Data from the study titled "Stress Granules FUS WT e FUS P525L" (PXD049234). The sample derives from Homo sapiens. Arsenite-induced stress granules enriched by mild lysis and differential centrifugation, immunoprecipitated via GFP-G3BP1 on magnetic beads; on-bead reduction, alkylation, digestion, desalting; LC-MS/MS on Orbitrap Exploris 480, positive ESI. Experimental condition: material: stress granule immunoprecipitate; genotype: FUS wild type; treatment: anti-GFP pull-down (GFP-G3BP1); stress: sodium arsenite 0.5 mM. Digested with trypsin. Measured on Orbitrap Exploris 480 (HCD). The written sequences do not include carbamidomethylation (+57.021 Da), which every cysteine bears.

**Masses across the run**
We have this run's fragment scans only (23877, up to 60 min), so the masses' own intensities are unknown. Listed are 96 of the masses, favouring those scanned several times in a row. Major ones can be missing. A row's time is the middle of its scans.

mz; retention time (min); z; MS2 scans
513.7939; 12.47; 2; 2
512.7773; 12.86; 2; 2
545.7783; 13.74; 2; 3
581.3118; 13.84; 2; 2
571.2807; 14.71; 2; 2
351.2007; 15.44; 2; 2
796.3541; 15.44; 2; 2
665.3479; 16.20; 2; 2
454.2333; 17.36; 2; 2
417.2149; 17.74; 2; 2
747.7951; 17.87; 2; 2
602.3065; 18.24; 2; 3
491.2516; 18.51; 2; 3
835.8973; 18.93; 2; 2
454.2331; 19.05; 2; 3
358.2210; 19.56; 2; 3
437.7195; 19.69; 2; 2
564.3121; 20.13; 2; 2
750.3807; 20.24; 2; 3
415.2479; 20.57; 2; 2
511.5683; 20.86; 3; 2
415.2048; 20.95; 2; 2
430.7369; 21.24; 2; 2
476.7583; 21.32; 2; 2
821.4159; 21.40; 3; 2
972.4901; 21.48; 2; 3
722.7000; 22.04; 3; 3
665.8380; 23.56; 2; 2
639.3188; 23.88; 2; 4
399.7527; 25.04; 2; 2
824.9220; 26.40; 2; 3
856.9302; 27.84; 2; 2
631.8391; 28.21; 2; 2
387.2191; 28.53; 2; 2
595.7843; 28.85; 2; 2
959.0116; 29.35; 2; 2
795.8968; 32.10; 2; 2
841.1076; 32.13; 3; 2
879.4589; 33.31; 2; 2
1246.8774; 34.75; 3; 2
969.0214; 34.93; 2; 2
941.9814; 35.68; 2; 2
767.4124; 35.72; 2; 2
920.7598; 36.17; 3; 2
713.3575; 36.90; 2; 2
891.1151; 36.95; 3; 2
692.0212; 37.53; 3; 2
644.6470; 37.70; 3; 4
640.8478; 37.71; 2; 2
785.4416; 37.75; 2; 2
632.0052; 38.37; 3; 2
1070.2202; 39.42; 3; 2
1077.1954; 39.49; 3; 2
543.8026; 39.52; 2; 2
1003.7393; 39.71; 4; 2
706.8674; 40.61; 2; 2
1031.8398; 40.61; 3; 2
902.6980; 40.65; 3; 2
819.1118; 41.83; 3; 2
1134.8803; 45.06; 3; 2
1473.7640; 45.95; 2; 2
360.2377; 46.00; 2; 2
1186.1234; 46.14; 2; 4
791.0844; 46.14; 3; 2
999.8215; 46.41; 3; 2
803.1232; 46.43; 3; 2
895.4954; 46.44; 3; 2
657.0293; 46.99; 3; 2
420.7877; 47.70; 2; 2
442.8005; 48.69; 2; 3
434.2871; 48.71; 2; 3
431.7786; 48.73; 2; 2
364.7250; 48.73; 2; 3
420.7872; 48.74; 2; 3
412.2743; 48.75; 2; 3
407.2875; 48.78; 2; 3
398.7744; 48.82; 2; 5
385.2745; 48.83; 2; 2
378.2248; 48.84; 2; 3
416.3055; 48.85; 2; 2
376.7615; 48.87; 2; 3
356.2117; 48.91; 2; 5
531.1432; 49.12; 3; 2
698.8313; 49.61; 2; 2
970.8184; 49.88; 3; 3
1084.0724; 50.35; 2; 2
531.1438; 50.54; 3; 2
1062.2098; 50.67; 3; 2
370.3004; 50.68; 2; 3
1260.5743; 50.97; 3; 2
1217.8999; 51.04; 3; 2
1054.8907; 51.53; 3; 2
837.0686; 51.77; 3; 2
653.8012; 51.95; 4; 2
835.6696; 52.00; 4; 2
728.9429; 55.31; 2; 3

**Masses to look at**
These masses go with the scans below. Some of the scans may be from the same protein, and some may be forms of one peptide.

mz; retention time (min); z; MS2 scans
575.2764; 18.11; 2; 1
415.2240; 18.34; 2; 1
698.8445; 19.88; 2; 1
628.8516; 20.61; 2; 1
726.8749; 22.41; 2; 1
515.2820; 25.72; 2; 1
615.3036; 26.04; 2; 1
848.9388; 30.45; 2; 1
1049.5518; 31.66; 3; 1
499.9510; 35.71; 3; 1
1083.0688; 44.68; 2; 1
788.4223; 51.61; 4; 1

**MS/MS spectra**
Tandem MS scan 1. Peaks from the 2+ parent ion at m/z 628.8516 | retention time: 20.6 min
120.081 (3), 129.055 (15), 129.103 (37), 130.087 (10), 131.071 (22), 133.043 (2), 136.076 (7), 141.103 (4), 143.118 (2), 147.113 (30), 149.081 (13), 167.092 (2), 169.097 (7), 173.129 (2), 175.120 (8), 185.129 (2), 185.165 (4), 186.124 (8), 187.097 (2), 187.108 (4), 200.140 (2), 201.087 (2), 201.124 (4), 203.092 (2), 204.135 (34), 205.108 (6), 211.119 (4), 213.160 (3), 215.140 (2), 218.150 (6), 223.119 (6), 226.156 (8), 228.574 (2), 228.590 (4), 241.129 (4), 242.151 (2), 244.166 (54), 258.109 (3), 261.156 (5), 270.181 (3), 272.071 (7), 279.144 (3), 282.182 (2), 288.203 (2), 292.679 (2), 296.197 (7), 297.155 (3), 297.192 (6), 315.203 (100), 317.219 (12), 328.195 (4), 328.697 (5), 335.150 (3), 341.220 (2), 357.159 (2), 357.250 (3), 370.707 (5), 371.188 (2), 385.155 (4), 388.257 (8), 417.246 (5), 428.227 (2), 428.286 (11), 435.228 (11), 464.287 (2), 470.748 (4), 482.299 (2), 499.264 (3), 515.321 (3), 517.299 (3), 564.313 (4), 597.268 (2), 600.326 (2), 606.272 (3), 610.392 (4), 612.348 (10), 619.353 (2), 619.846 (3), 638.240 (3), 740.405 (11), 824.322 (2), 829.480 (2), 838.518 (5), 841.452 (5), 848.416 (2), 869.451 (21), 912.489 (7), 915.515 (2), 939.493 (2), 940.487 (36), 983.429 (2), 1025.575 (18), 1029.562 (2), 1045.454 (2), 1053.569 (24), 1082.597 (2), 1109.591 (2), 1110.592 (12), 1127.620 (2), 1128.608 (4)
Top candidate: ARAEALQEALGK, 99%
Source protein: Centrosome-associated protein CEP250 (CEP250, Q9BV73)
Ion assignments: 129.103 y1-H2O, 130.087 y1-NH3, 147.113 y1, 186.124 y2-H2O, 187.108 y2-NH3, 204.135 y2, 211.119 b2-NH3, 242.151 int. ALG, 317.219 y3, 370.707 b7²⁺, 388.257 y4, 428.227 b4, 435.228 b8²⁺, 470.748 b9²⁺, 499.264 b5, 517.299 y5, 612.348 b6, 619.846 precursor-H2O²⁺, 740.405 b7, 829.480 y8, 841.452 a8, 869.451 b8, 912.489 a9, 940.487 b9, 1025.575 a10, 1029.562 y10, 1053.569 b10, 1082.597 a11, 1110.592 b11

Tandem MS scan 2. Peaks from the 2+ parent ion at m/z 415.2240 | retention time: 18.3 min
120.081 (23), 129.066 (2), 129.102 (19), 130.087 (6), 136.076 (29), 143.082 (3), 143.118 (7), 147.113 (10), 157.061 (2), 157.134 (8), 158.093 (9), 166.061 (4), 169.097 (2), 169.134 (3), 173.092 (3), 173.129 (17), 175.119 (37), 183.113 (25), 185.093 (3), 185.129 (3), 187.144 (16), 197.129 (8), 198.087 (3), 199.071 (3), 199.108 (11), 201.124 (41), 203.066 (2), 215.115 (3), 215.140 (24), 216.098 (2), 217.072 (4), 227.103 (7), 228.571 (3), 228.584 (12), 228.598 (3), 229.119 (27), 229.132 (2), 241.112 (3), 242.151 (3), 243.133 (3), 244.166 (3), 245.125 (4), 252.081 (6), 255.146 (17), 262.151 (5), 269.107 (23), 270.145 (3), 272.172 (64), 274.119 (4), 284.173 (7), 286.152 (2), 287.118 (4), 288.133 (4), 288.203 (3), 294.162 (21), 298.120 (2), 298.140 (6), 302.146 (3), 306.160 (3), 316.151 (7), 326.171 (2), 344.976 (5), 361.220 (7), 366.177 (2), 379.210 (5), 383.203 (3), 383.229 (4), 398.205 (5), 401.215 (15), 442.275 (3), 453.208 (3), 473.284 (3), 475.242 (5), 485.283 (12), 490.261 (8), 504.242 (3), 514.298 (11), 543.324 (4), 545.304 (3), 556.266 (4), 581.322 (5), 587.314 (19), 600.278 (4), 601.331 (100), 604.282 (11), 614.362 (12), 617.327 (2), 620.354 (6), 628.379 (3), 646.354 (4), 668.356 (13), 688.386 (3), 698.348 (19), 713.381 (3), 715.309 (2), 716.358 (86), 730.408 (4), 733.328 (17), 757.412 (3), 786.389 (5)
Top candidate: LDSLEPR, 99%
Source protein: Centrosome-associated protein CEP250 (CEP250, Q9BV73)
Ion assignments: 158.093 y1-NH3, 175.119 y1, 199.108 int. EP-CO, 201.124 a2, 203.066 int. DS, 215.140 int. LE-CO, 227.103 int. EP, 229.119 b2, 243.133 int. LE, 255.146 y2-NH3, 272.172 y2, 298.140 b3-H2O, 316.151 b3, 383.203 y3-H2O, 401.215 y3, 514.298 y4, 601.331 y5, 698.348 y6-H2O, 716.358 y6

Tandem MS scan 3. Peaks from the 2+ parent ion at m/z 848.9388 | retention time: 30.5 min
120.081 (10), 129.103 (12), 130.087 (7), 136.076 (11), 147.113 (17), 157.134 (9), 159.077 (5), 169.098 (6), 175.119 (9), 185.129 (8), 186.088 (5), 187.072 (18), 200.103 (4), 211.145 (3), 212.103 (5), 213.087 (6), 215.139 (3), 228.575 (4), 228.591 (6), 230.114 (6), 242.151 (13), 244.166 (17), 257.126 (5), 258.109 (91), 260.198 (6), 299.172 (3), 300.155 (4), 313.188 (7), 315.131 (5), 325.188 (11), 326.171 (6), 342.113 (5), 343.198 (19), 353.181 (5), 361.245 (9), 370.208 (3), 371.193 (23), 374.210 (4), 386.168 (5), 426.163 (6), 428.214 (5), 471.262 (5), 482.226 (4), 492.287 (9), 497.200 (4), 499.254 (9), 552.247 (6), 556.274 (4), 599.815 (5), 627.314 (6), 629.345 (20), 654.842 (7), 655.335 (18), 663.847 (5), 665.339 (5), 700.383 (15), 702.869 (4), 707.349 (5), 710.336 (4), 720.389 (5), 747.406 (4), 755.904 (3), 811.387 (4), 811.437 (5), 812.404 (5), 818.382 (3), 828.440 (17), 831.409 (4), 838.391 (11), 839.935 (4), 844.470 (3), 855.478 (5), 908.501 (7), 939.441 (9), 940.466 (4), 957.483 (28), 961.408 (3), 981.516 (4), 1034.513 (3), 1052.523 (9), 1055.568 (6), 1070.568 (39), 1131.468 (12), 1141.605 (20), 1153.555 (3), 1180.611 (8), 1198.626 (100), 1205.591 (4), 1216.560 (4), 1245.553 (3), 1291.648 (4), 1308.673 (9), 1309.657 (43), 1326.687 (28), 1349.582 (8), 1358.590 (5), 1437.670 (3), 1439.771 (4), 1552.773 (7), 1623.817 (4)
Top candidate: ADALQGALEQAHMTLK, 99%
Source protein: Centrosome-associated protein CEP250 (CEP250, Q9BV73)
Ion assignments: 129.103 y1-H2O, 130.087 y1-NH3, 147.113 y1, 157.134 int. AL-CO, 159.077 a2, 185.129 int. AL, 186.088 int. QG, 187.072 b2, 200.103 int. QA, 215.139 int. TL, 230.114 a3, 242.151 int. LQ, 257.126 int. QGA, 258.109 b3, 260.198 y2, 299.172 int. LQG, 300.155 int. DAL, 313.188 int. ALQ, 343.198 a4, 353.181 b4-H2O, 361.245 y3, 370.208 int. ALQG, 371.193 b4, 428.214 int. DALQ, 482.226 b5-NH3, 492.287 y4, 499.254 b5, 556.274 b6, 599.815 y11²⁺, 627.314 b7, 629.345 y5, 654.842 y12-H2O²⁺, 655.335 y12-NH3²⁺, 663.847 y12²⁺, 700.383 y6, 710.336 b14-H2O²⁺, 720.389 y13²⁺, 755.904 y14²⁺, 828.440 y7, 839.935 precursor-H2O²⁺, 940.466 y8-NH3, 957.483 y8, 1070.568 y9, 1141.605 y10, 1180.611 y11-H2O, 1198.626 y11, 1205.591 b12, 1308.673 y12-H2O, 1309.657 y12-NH3, 1326.687 y12, 1437.670 b14, 1439.771 y13

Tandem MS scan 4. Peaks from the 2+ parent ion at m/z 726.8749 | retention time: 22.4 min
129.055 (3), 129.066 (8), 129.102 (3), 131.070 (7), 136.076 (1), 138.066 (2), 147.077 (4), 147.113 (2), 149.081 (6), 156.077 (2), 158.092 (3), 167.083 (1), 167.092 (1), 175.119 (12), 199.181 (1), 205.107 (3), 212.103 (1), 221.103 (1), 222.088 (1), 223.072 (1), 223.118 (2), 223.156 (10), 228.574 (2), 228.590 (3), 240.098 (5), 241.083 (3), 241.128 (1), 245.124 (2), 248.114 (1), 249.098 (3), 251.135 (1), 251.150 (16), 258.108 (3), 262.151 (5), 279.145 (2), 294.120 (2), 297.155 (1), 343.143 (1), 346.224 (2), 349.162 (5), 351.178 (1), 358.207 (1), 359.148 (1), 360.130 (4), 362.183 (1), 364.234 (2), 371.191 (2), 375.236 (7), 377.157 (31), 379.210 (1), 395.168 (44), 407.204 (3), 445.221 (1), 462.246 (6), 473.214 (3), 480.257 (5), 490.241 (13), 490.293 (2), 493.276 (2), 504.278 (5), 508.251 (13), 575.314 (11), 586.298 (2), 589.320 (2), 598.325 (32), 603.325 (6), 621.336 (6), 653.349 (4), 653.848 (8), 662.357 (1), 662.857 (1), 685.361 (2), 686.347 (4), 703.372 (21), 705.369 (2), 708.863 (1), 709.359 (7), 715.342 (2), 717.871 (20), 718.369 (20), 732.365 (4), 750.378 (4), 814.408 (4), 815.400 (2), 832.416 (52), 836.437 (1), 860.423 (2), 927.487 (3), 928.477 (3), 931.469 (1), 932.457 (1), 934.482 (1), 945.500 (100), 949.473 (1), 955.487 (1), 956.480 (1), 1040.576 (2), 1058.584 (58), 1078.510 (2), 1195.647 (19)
Top candidate: EQHLLEQAELSR, 99%
Source protein: Centrosome-associated protein CEP250 (CEP250, Q9BV73)
Ion assignments: 158.092 y1-NH3, 175.119 y1, 223.156 int. HL-CO, 240.098 b2-H2O, 241.083 b2-NH3, 245.124 y2-NH3, 251.150 int. HL, 258.108 b2, 262.151 y2, 358.207 y3-NH3, 364.234 int. HLL, 371.191 int. LEQ, 375.236 y3, 377.157 b3-H2O, 379.210 int. QHL, 395.168 b3, 480.257 a4, 490.241 b4-H2O, 493.276 int. HLLE, 504.278 y4, 508.251 b4, 575.314 y5, 589.320 y10-H2O²⁺, 598.325 y10²⁺, 603.325 b5-H2O, 621.336 b5, 653.349 y11-H2O²⁺, 662.357 y11²⁺, 662.857 y11²⁺ 13C, 685.361 y6-H2O, 686.347 y6-NH3, 703.372 y6, 717.871 precursor-H2O²⁺, 718.369 precursor-NH3²⁺, 732.365 b6-H2O, 750.378 b6, 814.408 y7-H2O, 832.416 y7, 860.423 b7-H2O, 927.487 y8-H2O, 928.477 y8-NH3, 931.469 b8-H2O, 945.500 y8, 949.473 b8, 1040.576 y9-H2O, 1058.584 y9, 1078.510 b9, 1195.647 y10

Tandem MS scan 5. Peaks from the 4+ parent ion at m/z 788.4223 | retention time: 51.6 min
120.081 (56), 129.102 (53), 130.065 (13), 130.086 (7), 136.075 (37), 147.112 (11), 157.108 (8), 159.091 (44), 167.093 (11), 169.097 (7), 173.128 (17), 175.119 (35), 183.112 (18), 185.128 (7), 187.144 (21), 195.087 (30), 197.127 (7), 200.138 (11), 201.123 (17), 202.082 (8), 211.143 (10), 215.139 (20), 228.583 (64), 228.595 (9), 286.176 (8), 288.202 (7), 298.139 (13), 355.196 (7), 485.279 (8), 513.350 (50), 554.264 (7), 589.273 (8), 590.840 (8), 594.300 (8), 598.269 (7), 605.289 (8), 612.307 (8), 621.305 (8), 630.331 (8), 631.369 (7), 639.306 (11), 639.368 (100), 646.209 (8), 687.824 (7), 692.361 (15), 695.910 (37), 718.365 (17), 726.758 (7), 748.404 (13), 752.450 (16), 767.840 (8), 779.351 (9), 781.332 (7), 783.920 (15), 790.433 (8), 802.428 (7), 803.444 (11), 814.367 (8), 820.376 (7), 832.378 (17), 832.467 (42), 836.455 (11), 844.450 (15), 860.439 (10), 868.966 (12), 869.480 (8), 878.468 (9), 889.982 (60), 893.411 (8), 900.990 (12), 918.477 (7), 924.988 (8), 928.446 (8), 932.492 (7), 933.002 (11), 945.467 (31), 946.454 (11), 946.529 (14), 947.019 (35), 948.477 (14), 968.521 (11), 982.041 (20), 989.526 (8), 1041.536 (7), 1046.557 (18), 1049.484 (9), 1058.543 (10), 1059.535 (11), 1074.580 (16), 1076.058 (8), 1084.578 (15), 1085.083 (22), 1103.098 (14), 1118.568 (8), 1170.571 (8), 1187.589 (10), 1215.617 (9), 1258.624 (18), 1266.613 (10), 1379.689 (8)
Top candidate: ELAGLHHSLSHSLLAVAQAPEATVLEAETR, 90%
Source protein: Centrosome-associated protein CEP250 (CEP250, Q9BV73)
Ion assignments: 157.108 y1-H2O, 175.119 y1, 215.139 a2, 286.176 a3, 605.289 y5, 718.365 y6, 748.404 b14²⁺, 783.920 b15²⁺, 868.966 b17²⁺, 918.477 y8, 933.002 b18²⁺, 968.521 b19²⁺, 989.526 y9, 1118.568 y10, 1215.617 y11
Looks chimeric with: KDGNASGTTLLEALDCILPPTRPTDKPLR, charge 4, m/z 788.17; its peaks: 288.202 y2, 513.350 y4, 832.378 b9, 1058.543 b11, 1187.589 b12, 1258.624 b13

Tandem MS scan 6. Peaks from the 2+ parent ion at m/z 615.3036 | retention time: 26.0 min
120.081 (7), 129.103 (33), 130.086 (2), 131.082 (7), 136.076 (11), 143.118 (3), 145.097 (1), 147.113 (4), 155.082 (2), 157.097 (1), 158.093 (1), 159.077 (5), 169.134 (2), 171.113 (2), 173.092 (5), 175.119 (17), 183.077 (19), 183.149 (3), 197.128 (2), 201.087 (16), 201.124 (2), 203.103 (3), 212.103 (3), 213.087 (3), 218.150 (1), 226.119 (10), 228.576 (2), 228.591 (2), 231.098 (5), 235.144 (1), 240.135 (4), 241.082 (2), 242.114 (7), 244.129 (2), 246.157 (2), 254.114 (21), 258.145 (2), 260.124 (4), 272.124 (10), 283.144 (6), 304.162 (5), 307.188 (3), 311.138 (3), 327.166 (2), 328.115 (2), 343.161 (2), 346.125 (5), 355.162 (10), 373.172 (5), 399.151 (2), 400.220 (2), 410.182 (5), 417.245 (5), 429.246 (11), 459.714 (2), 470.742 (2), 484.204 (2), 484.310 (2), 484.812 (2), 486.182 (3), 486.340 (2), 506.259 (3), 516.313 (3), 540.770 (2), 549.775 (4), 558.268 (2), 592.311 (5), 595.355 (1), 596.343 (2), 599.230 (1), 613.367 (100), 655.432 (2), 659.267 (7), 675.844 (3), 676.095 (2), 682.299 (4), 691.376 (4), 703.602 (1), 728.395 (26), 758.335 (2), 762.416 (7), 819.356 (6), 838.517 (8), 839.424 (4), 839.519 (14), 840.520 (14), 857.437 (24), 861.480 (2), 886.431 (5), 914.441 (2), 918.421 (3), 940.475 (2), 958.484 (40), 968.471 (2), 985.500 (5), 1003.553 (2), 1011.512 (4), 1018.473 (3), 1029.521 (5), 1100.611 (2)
Top candidate: (+42.01)-ASATEDPVLER, 99%
Source protein: POC1 centriolar protein homolog B (POC1B, Q8TC44)
Ion assignments: 131.082 int. SA-CO, 158.093 y1-NH3, 159.077 int. SA, 169.134 int. PV-CO, 173.092 a2, 175.119 y1, 183.077 b2-H2O, 197.128 int. PV, 201.087 b2, 203.103 int. TE-CO, 213.087 int. DP, 231.098 int. TE, 242.114 int. SAT-H2O, 244.129 a3, 254.114 b3-H2O, 260.124 int. SAT, 272.124 b3, 304.162 y2, 307.188 y5²⁺, 328.115 int. TED-H2O, 346.125 int. TED, 355.162 b4-H2O, 373.172 b4, 400.220 y3-NH3, 417.245 y3, 470.742 y8-H2O²⁺, 484.204 b5-H2O, 506.259 y9-H2O²⁺, 516.313 y4, 549.775 y10-H2O²⁺, 595.355 y5-H2O, 596.343 y5-NH3, 599.230 b6-H2O, 613.367 y5, 728.395 y6, 839.424 y7-H2O, 857.437 y7, 940.475 y8-H2O, 958.484 y8, 1011.512 y9-H2O, 1029.521 y9
Looks chimeric with: VKPPEGYDVVAVYPNAK, charge 3, m/z 616.00; its peaks: 147.113 y1, 218.150 y2, 429.246 y4, 592.311 y5, 691.376 y6, 762.416 y7, 861.480 y8, 886.431 b8, 985.500 b9

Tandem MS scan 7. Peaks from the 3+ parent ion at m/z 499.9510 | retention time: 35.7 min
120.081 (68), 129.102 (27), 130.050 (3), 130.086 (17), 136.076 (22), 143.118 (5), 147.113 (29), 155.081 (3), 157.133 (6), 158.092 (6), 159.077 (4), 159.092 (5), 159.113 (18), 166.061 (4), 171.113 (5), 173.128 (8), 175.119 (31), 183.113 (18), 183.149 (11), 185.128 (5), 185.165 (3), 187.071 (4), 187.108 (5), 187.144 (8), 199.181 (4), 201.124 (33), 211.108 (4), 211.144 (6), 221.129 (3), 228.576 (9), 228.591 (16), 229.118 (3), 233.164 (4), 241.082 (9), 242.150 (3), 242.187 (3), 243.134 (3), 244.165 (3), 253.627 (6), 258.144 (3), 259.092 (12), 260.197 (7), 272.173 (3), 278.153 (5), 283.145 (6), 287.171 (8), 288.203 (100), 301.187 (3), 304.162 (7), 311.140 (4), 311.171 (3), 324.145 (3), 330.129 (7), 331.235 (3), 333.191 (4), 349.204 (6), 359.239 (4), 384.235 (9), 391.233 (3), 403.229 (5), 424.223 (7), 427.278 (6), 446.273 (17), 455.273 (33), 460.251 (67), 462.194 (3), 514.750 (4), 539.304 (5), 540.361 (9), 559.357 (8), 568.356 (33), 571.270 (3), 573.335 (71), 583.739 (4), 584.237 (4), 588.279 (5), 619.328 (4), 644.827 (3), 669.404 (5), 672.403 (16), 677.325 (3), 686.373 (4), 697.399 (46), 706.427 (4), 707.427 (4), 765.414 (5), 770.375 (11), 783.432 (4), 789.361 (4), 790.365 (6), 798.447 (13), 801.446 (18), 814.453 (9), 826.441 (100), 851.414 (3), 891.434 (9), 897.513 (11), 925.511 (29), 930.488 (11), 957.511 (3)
Top candidate: RVQALEEVLGDLR, 99%
Source protein: Centrosome-associated protein CEP250 (CEP250, Q9BV73)
Ion assignments: 120.081 b2-NH3²⁺, 143.118 int. LG-CO, 157.133 int. AL-CO, 158.092 y1-NH3, 171.113 int. LG, 175.119 y1, 185.128 int. AL, 201.124 int. EV-CO, 211.108 int. EV-H2O, 229.118 int. EV, 241.082 int. EE-H2O, 243.134 int. LE, 259.092 int. EE, 287.171 y5²⁺, 288.203 y2, 349.204 b6²⁺, 384.235 b3, 403.229 y3, 427.278 a4, 455.273 b4, 460.251 y4, 539.304 b10-H2O²⁺, 540.361 a5, 568.356 b5, 573.335 y5, 669.404 a6, 672.403 y6, 697.399 b6, 783.432 y7-H2O, 798.447 a7, 801.446 y7, 826.441 b7, 897.513 a8, 925.511 b8, 930.488 y8

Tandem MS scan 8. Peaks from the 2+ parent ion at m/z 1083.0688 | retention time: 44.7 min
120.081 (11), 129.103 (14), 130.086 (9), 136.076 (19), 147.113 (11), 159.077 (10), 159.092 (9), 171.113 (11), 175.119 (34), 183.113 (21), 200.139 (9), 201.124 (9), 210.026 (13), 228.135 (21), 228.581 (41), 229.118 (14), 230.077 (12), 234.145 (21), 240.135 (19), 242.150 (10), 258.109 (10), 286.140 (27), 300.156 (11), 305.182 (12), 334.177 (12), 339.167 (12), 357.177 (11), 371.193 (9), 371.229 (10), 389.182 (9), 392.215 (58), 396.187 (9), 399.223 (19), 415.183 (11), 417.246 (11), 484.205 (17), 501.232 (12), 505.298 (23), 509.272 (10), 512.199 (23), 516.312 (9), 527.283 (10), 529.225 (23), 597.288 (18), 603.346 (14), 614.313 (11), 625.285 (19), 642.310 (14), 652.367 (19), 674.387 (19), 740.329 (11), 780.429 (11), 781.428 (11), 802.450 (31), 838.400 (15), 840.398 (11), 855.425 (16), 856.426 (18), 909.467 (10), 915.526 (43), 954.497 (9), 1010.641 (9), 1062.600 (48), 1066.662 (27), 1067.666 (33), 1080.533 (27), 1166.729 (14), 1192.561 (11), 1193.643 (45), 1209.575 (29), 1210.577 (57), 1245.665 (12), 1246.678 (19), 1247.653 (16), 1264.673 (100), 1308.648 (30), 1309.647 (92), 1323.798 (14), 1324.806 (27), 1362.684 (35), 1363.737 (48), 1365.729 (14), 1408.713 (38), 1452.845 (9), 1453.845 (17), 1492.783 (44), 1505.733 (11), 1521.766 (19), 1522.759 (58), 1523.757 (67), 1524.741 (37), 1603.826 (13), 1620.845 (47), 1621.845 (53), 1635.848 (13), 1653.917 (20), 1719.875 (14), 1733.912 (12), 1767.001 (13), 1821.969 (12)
Top candidate: ASVSSLQEVAMFLQASVLER, 99%
Source protein: Centrosome-associated protein CEP250 (CEP250, Q9BV73)
Ion assignments: 120.081 imm(F), 159.077 b2, 175.119 y1, 240.135 b3-H2O, 339.167 int. QEV-H2O, 357.177 int. QEV, 371.193 int. LQE, 371.229 int. ASVL, 417.246 y3, 516.312 y4, 527.283 b6-H2O, 603.346 y5, 674.387 y6, 802.450 y7, 915.526 y8, 954.497 y17²⁺, 1062.600 y9, 1193.643 y10, 1246.678 y11-H2O, 1247.653 y11-NH3, 1264.673 y11, 1363.737 y12, 1492.783 y13, 1603.826 y14-NH3, 1620.845 y14, 1621.845 y14 13C, 1733.912 y15
Looks chimeric with: LGEDNINVVEGNEQFISASK, charge 2, m/z 1082.03; its peaks: 147.113 y1, 171.113 b2, 234.145 y2, 300.156 b3, 305.182 y3, 392.215 y4, 415.183 b4, 505.298 y5, 529.225 b5, 642.310 b6, 652.367 y6, 780.429 y7, 855.425 b8, 909.467 y8, 1080.533 y10, 1209.575 y11, 1308.648 y12, 1521.766 y14

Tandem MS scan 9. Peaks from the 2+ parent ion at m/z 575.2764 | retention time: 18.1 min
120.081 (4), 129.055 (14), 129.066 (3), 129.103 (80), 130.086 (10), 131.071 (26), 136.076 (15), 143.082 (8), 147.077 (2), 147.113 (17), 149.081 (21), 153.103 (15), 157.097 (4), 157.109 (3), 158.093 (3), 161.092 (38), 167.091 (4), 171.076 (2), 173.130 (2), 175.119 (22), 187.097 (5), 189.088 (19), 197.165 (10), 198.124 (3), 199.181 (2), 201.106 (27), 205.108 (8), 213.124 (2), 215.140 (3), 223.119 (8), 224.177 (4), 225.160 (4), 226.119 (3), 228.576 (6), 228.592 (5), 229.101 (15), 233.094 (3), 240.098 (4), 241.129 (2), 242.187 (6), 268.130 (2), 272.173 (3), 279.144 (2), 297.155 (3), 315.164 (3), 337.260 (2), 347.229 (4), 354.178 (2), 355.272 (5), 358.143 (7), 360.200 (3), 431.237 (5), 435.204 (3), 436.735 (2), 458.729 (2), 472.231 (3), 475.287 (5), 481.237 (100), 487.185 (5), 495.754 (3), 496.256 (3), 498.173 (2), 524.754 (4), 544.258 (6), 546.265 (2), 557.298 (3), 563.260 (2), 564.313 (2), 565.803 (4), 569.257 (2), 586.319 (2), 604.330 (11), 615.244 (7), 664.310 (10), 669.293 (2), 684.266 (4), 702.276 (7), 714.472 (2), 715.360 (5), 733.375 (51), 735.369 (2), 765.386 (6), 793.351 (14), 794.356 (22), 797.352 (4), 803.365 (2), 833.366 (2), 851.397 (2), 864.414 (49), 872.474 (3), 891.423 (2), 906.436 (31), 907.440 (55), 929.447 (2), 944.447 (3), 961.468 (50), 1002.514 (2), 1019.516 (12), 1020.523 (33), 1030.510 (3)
Top candidate: TSPMEEQSLK, 99%
Source protein: Centrosome-associated protein CEP250 (CEP250, Q9BV73)
Ion assignments: 129.103 y1-H2O, 130.086 y1-NH3, 147.113 y1, 161.092 a2, 171.076 b2-H2O, 189.088 b2, 242.187 y2-H2O, 268.130 b3-H2O, 347.229 y3, 358.143 int. PME, 472.231 y8-H2O²⁺, 475.287 y4, 481.237 y8²⁺, 487.185 int. PMEE, 524.754 y9²⁺, 586.319 y5-H2O, 604.330 y5, 615.244 int. PMEEQ, 702.276 int. PMEEQS, 715.360 y6-H2O, 733.375 y6, 864.414 y7, 944.447 y8-NH3, 961.468 y8

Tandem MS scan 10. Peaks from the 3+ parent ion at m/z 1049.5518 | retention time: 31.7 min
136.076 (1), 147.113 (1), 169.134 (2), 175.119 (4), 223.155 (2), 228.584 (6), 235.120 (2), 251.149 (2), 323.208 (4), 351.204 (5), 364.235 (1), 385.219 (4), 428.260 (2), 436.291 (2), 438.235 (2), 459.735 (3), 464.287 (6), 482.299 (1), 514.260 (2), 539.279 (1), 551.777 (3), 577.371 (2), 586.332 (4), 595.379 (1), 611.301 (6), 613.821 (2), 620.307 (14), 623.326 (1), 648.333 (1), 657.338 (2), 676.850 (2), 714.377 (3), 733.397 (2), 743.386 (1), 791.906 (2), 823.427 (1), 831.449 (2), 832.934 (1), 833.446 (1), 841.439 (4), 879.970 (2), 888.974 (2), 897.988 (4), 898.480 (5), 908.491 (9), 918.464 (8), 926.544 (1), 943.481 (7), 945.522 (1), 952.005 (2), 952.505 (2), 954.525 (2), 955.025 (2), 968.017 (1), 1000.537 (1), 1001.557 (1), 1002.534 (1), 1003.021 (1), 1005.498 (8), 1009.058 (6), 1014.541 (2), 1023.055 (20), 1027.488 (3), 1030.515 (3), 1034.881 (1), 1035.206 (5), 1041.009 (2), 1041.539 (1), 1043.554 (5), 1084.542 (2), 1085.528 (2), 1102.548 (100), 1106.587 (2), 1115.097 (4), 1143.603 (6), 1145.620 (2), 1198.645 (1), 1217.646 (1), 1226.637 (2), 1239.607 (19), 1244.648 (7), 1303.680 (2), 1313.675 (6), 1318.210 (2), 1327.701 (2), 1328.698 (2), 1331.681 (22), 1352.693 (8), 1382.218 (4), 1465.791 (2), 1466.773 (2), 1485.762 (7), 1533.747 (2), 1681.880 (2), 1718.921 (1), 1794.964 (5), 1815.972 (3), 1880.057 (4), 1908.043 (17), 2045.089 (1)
Top candidate: RLDESLTQSLTSPGPVLLHPSPSTTQAASR, 99%
Source protein: Centrosome-associated protein CEP250 (CEP250, Q9BV73)
Ion assignments: 175.119 y1, 223.155 int. LH-CO, 235.120 int. HP, 251.149 int. LH, 351.204 int. PGPV, 364.235 int. LLH, 385.219 b3, 459.735 y9²⁺, 464.287 int. PGPVL, 514.260 b4, 551.777 y11²⁺, 577.371 int. PGPVLL, 611.301 y12-H2O²⁺, 613.821 b11-H2O²⁺, 620.307 y12²⁺, 657.338 b12-H2O²⁺, 676.850 y13²⁺, 714.377 b6, 733.397 y14²⁺, 743.386 b14²⁺, 791.906 b15²⁺, 831.449 y16²⁺, 832.934 b16-NH3²⁺, 841.439 b16²⁺, 888.974 b17-H2O²⁺, 897.988 b17²⁺, 908.491 y18²⁺, 918.464 y9, 943.481 b8, 945.522 b18-H2O²⁺, 952.005 y19²⁺, 952.505 y19²⁺ 13C, 954.525 b18²⁺, 955.025 b18²⁺ 13C, 1002.534 y20²⁺, 1005.498 y10, 1014.541 b19-NH3²⁺, 1023.055 b19²⁺, 1030.515 b9, 1043.554 precursor-H2O³⁺, 1084.542 y11-H2O, 1085.528 y11-NH3, 1102.548 y11, 1106.587 b21-NH3²⁺, 1115.097 b21²⁺, 1143.603 b10, 1226.637 b11-H2O, 1239.607 y12, 1244.648 b11, 1303.680 a12, 1313.675 b12-H2O, 1331.681 b12, 1352.693 y13, 1485.762 b14, 1681.880 b16, 1718.921 y17, 1794.964 b17, 1815.972 y18, 1880.057 a18, 1908.043 b18, 2045.089 b19

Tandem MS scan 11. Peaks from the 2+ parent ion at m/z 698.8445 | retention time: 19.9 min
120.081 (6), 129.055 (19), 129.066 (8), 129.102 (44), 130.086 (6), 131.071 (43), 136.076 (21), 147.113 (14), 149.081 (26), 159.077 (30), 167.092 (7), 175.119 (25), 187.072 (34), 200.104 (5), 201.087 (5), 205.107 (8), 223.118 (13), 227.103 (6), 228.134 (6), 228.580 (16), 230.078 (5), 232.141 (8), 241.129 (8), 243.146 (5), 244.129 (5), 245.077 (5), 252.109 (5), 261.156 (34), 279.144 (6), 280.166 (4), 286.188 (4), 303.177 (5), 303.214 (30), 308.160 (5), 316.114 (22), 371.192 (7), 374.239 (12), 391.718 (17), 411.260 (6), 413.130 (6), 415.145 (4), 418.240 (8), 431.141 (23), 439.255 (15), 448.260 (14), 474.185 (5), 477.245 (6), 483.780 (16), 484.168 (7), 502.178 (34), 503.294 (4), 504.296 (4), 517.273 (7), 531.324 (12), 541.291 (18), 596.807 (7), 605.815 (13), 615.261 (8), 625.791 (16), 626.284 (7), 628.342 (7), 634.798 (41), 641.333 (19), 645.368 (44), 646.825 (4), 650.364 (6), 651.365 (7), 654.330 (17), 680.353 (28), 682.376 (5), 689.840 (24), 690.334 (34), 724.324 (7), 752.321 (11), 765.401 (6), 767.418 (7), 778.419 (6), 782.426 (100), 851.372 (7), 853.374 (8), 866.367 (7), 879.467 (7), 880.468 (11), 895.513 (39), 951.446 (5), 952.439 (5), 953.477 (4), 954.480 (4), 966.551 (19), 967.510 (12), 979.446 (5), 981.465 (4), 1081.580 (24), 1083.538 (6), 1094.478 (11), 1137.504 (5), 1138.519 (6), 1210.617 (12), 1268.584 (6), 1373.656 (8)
Top candidate: DAEDALHNLDRK, 99%
Source protein: Serine/arginine-rich splicing factor 10 (SRSF10, O75494)
Ion assignments: 129.102 y1-H2O, 130.086 y1-NH3, 147.113 y1, 159.077 a2, 187.072 b2, 201.087 int. AE, 228.134 int. NL, 245.077 int. ED, 252.109 int. HN, 286.188 y2-NH3, 303.214 y2, 316.114 b3, 391.718 y6²⁺, 413.130 b4-H2O, 418.240 y3, 431.141 b4, 439.255 y7-H2O²⁺, 448.260 y7²⁺, 474.185 a5, 483.780 y8²⁺, 484.168 b5-H2O, 502.178 b5, 531.324 y4, 541.291 y9²⁺, 596.807 y10-H2O²⁺, 605.815 y10²⁺, 615.261 b6, 625.791 b11²⁺, 628.342 y5-NH3, 641.333 y11²⁺, 645.368 y5, 689.840 precursor-H2O²⁺, 690.334 precursor-NH3²⁺, 724.324 a7, 752.321 b7, 765.401 y6-NH3, 782.426 y6, 866.367 b8, 895.513 y7, 966.551 y8, 979.446 b9, 1081.580 y9, 1094.478 b10, 1210.617 y10

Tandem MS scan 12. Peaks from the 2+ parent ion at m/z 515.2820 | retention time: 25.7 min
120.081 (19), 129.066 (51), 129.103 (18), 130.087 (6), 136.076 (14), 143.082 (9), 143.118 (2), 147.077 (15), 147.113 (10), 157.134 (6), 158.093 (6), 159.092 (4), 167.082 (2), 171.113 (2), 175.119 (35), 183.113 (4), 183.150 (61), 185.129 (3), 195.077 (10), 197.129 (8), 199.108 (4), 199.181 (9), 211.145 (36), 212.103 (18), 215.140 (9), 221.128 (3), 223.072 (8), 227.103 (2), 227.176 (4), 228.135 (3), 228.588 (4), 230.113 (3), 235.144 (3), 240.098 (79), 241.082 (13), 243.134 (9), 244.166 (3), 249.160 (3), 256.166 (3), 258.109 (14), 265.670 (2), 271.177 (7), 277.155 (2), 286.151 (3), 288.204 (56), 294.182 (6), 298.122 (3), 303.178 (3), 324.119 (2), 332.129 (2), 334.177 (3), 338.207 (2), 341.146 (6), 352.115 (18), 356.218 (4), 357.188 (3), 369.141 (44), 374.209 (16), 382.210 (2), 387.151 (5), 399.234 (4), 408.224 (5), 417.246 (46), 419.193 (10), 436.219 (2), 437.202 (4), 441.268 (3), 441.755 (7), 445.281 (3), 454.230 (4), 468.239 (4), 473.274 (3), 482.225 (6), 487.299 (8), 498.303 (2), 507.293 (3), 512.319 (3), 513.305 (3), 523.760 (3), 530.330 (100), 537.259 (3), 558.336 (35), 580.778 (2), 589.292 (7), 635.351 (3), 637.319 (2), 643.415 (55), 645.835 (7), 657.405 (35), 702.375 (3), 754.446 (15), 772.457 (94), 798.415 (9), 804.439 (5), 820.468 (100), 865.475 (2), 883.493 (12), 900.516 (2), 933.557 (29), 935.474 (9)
Top candidate: EQEILELR, 99%
Source protein: Centrosome-associated protein CEP250 (CEP250, Q9BV73)
Ion assignments: 158.093 y1-NH3, 175.119 y1, 199.181 int. IL-CO, 215.140 int. EI-CO, 227.176 int. IL, 230.113 a2, 240.098 b2-H2O, 241.082 b2-NH3, 243.134 int. EI, 258.109 b2, 265.670 y4²⁺, 271.177 y2-NH3, 288.204 y2, 338.207 int. EIL-H2O, 356.218 int. EIL, 369.141 b3-H2O, 387.151 b3, 399.234 y3-H2O, 417.246 y3, 441.755 y7-H2O²⁺, 482.225 b4-H2O, 512.319 y4-H2O, 513.305 y4-NH3, 530.330 y4, 643.415 y5, 754.446 y6-H2O, 772.457 y6, 883.493 y7-NH3, 900.516 y7
Looks chimeric with: AALLNQHYQVNFK, charge 3, m/z 515.94; its peaks: 143.082 b2, 147.113 y1, 256.166 b3, 294.182 y2, 408.224 y3, 507.293 y4, 635.351 y5, 798.415 y6, 935.474 y7

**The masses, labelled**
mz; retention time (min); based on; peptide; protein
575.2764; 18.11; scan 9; TSPMEEQSLK; CEP250
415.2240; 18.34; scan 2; LDSLEPR; CEP250
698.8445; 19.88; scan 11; DAEDALHNLDRK; SRSF10
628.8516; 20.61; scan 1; ARAEALQEALGK; CEP250
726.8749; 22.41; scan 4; EQHLLEQAELSR; CEP250
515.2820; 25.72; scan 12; EQEILELR; CEP250
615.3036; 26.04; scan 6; (+42.01)-ASATEDPVLER; POC1B
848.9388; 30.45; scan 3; ADALQGALEQAHMTLK; CEP250
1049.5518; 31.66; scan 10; RLDESLTQSLTSPGPVLLHPSPSTTQAASR; CEP250
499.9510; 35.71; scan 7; RVQALEEVLGDLR; CEP250
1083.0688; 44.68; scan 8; ASVSSLQEVAMFLQASVLER; CEP250
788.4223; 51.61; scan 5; ELAGLHHSLSHSLLAVAQAPEATVLEAETR; CEP250

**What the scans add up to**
- Scans 1, 2, 3, 4, 5, 7, 8, 9, 10 and 12: 10 peptides of Centrosome-associated protein CEP250 (CEP250, Q9BV73). These scans cover residues 1840-1855, 1881-1893, 1961-1972, 1981-1992, 2107-2114, 2131-2147, 2185-2204 and 2383-2442 of its 2442 residues.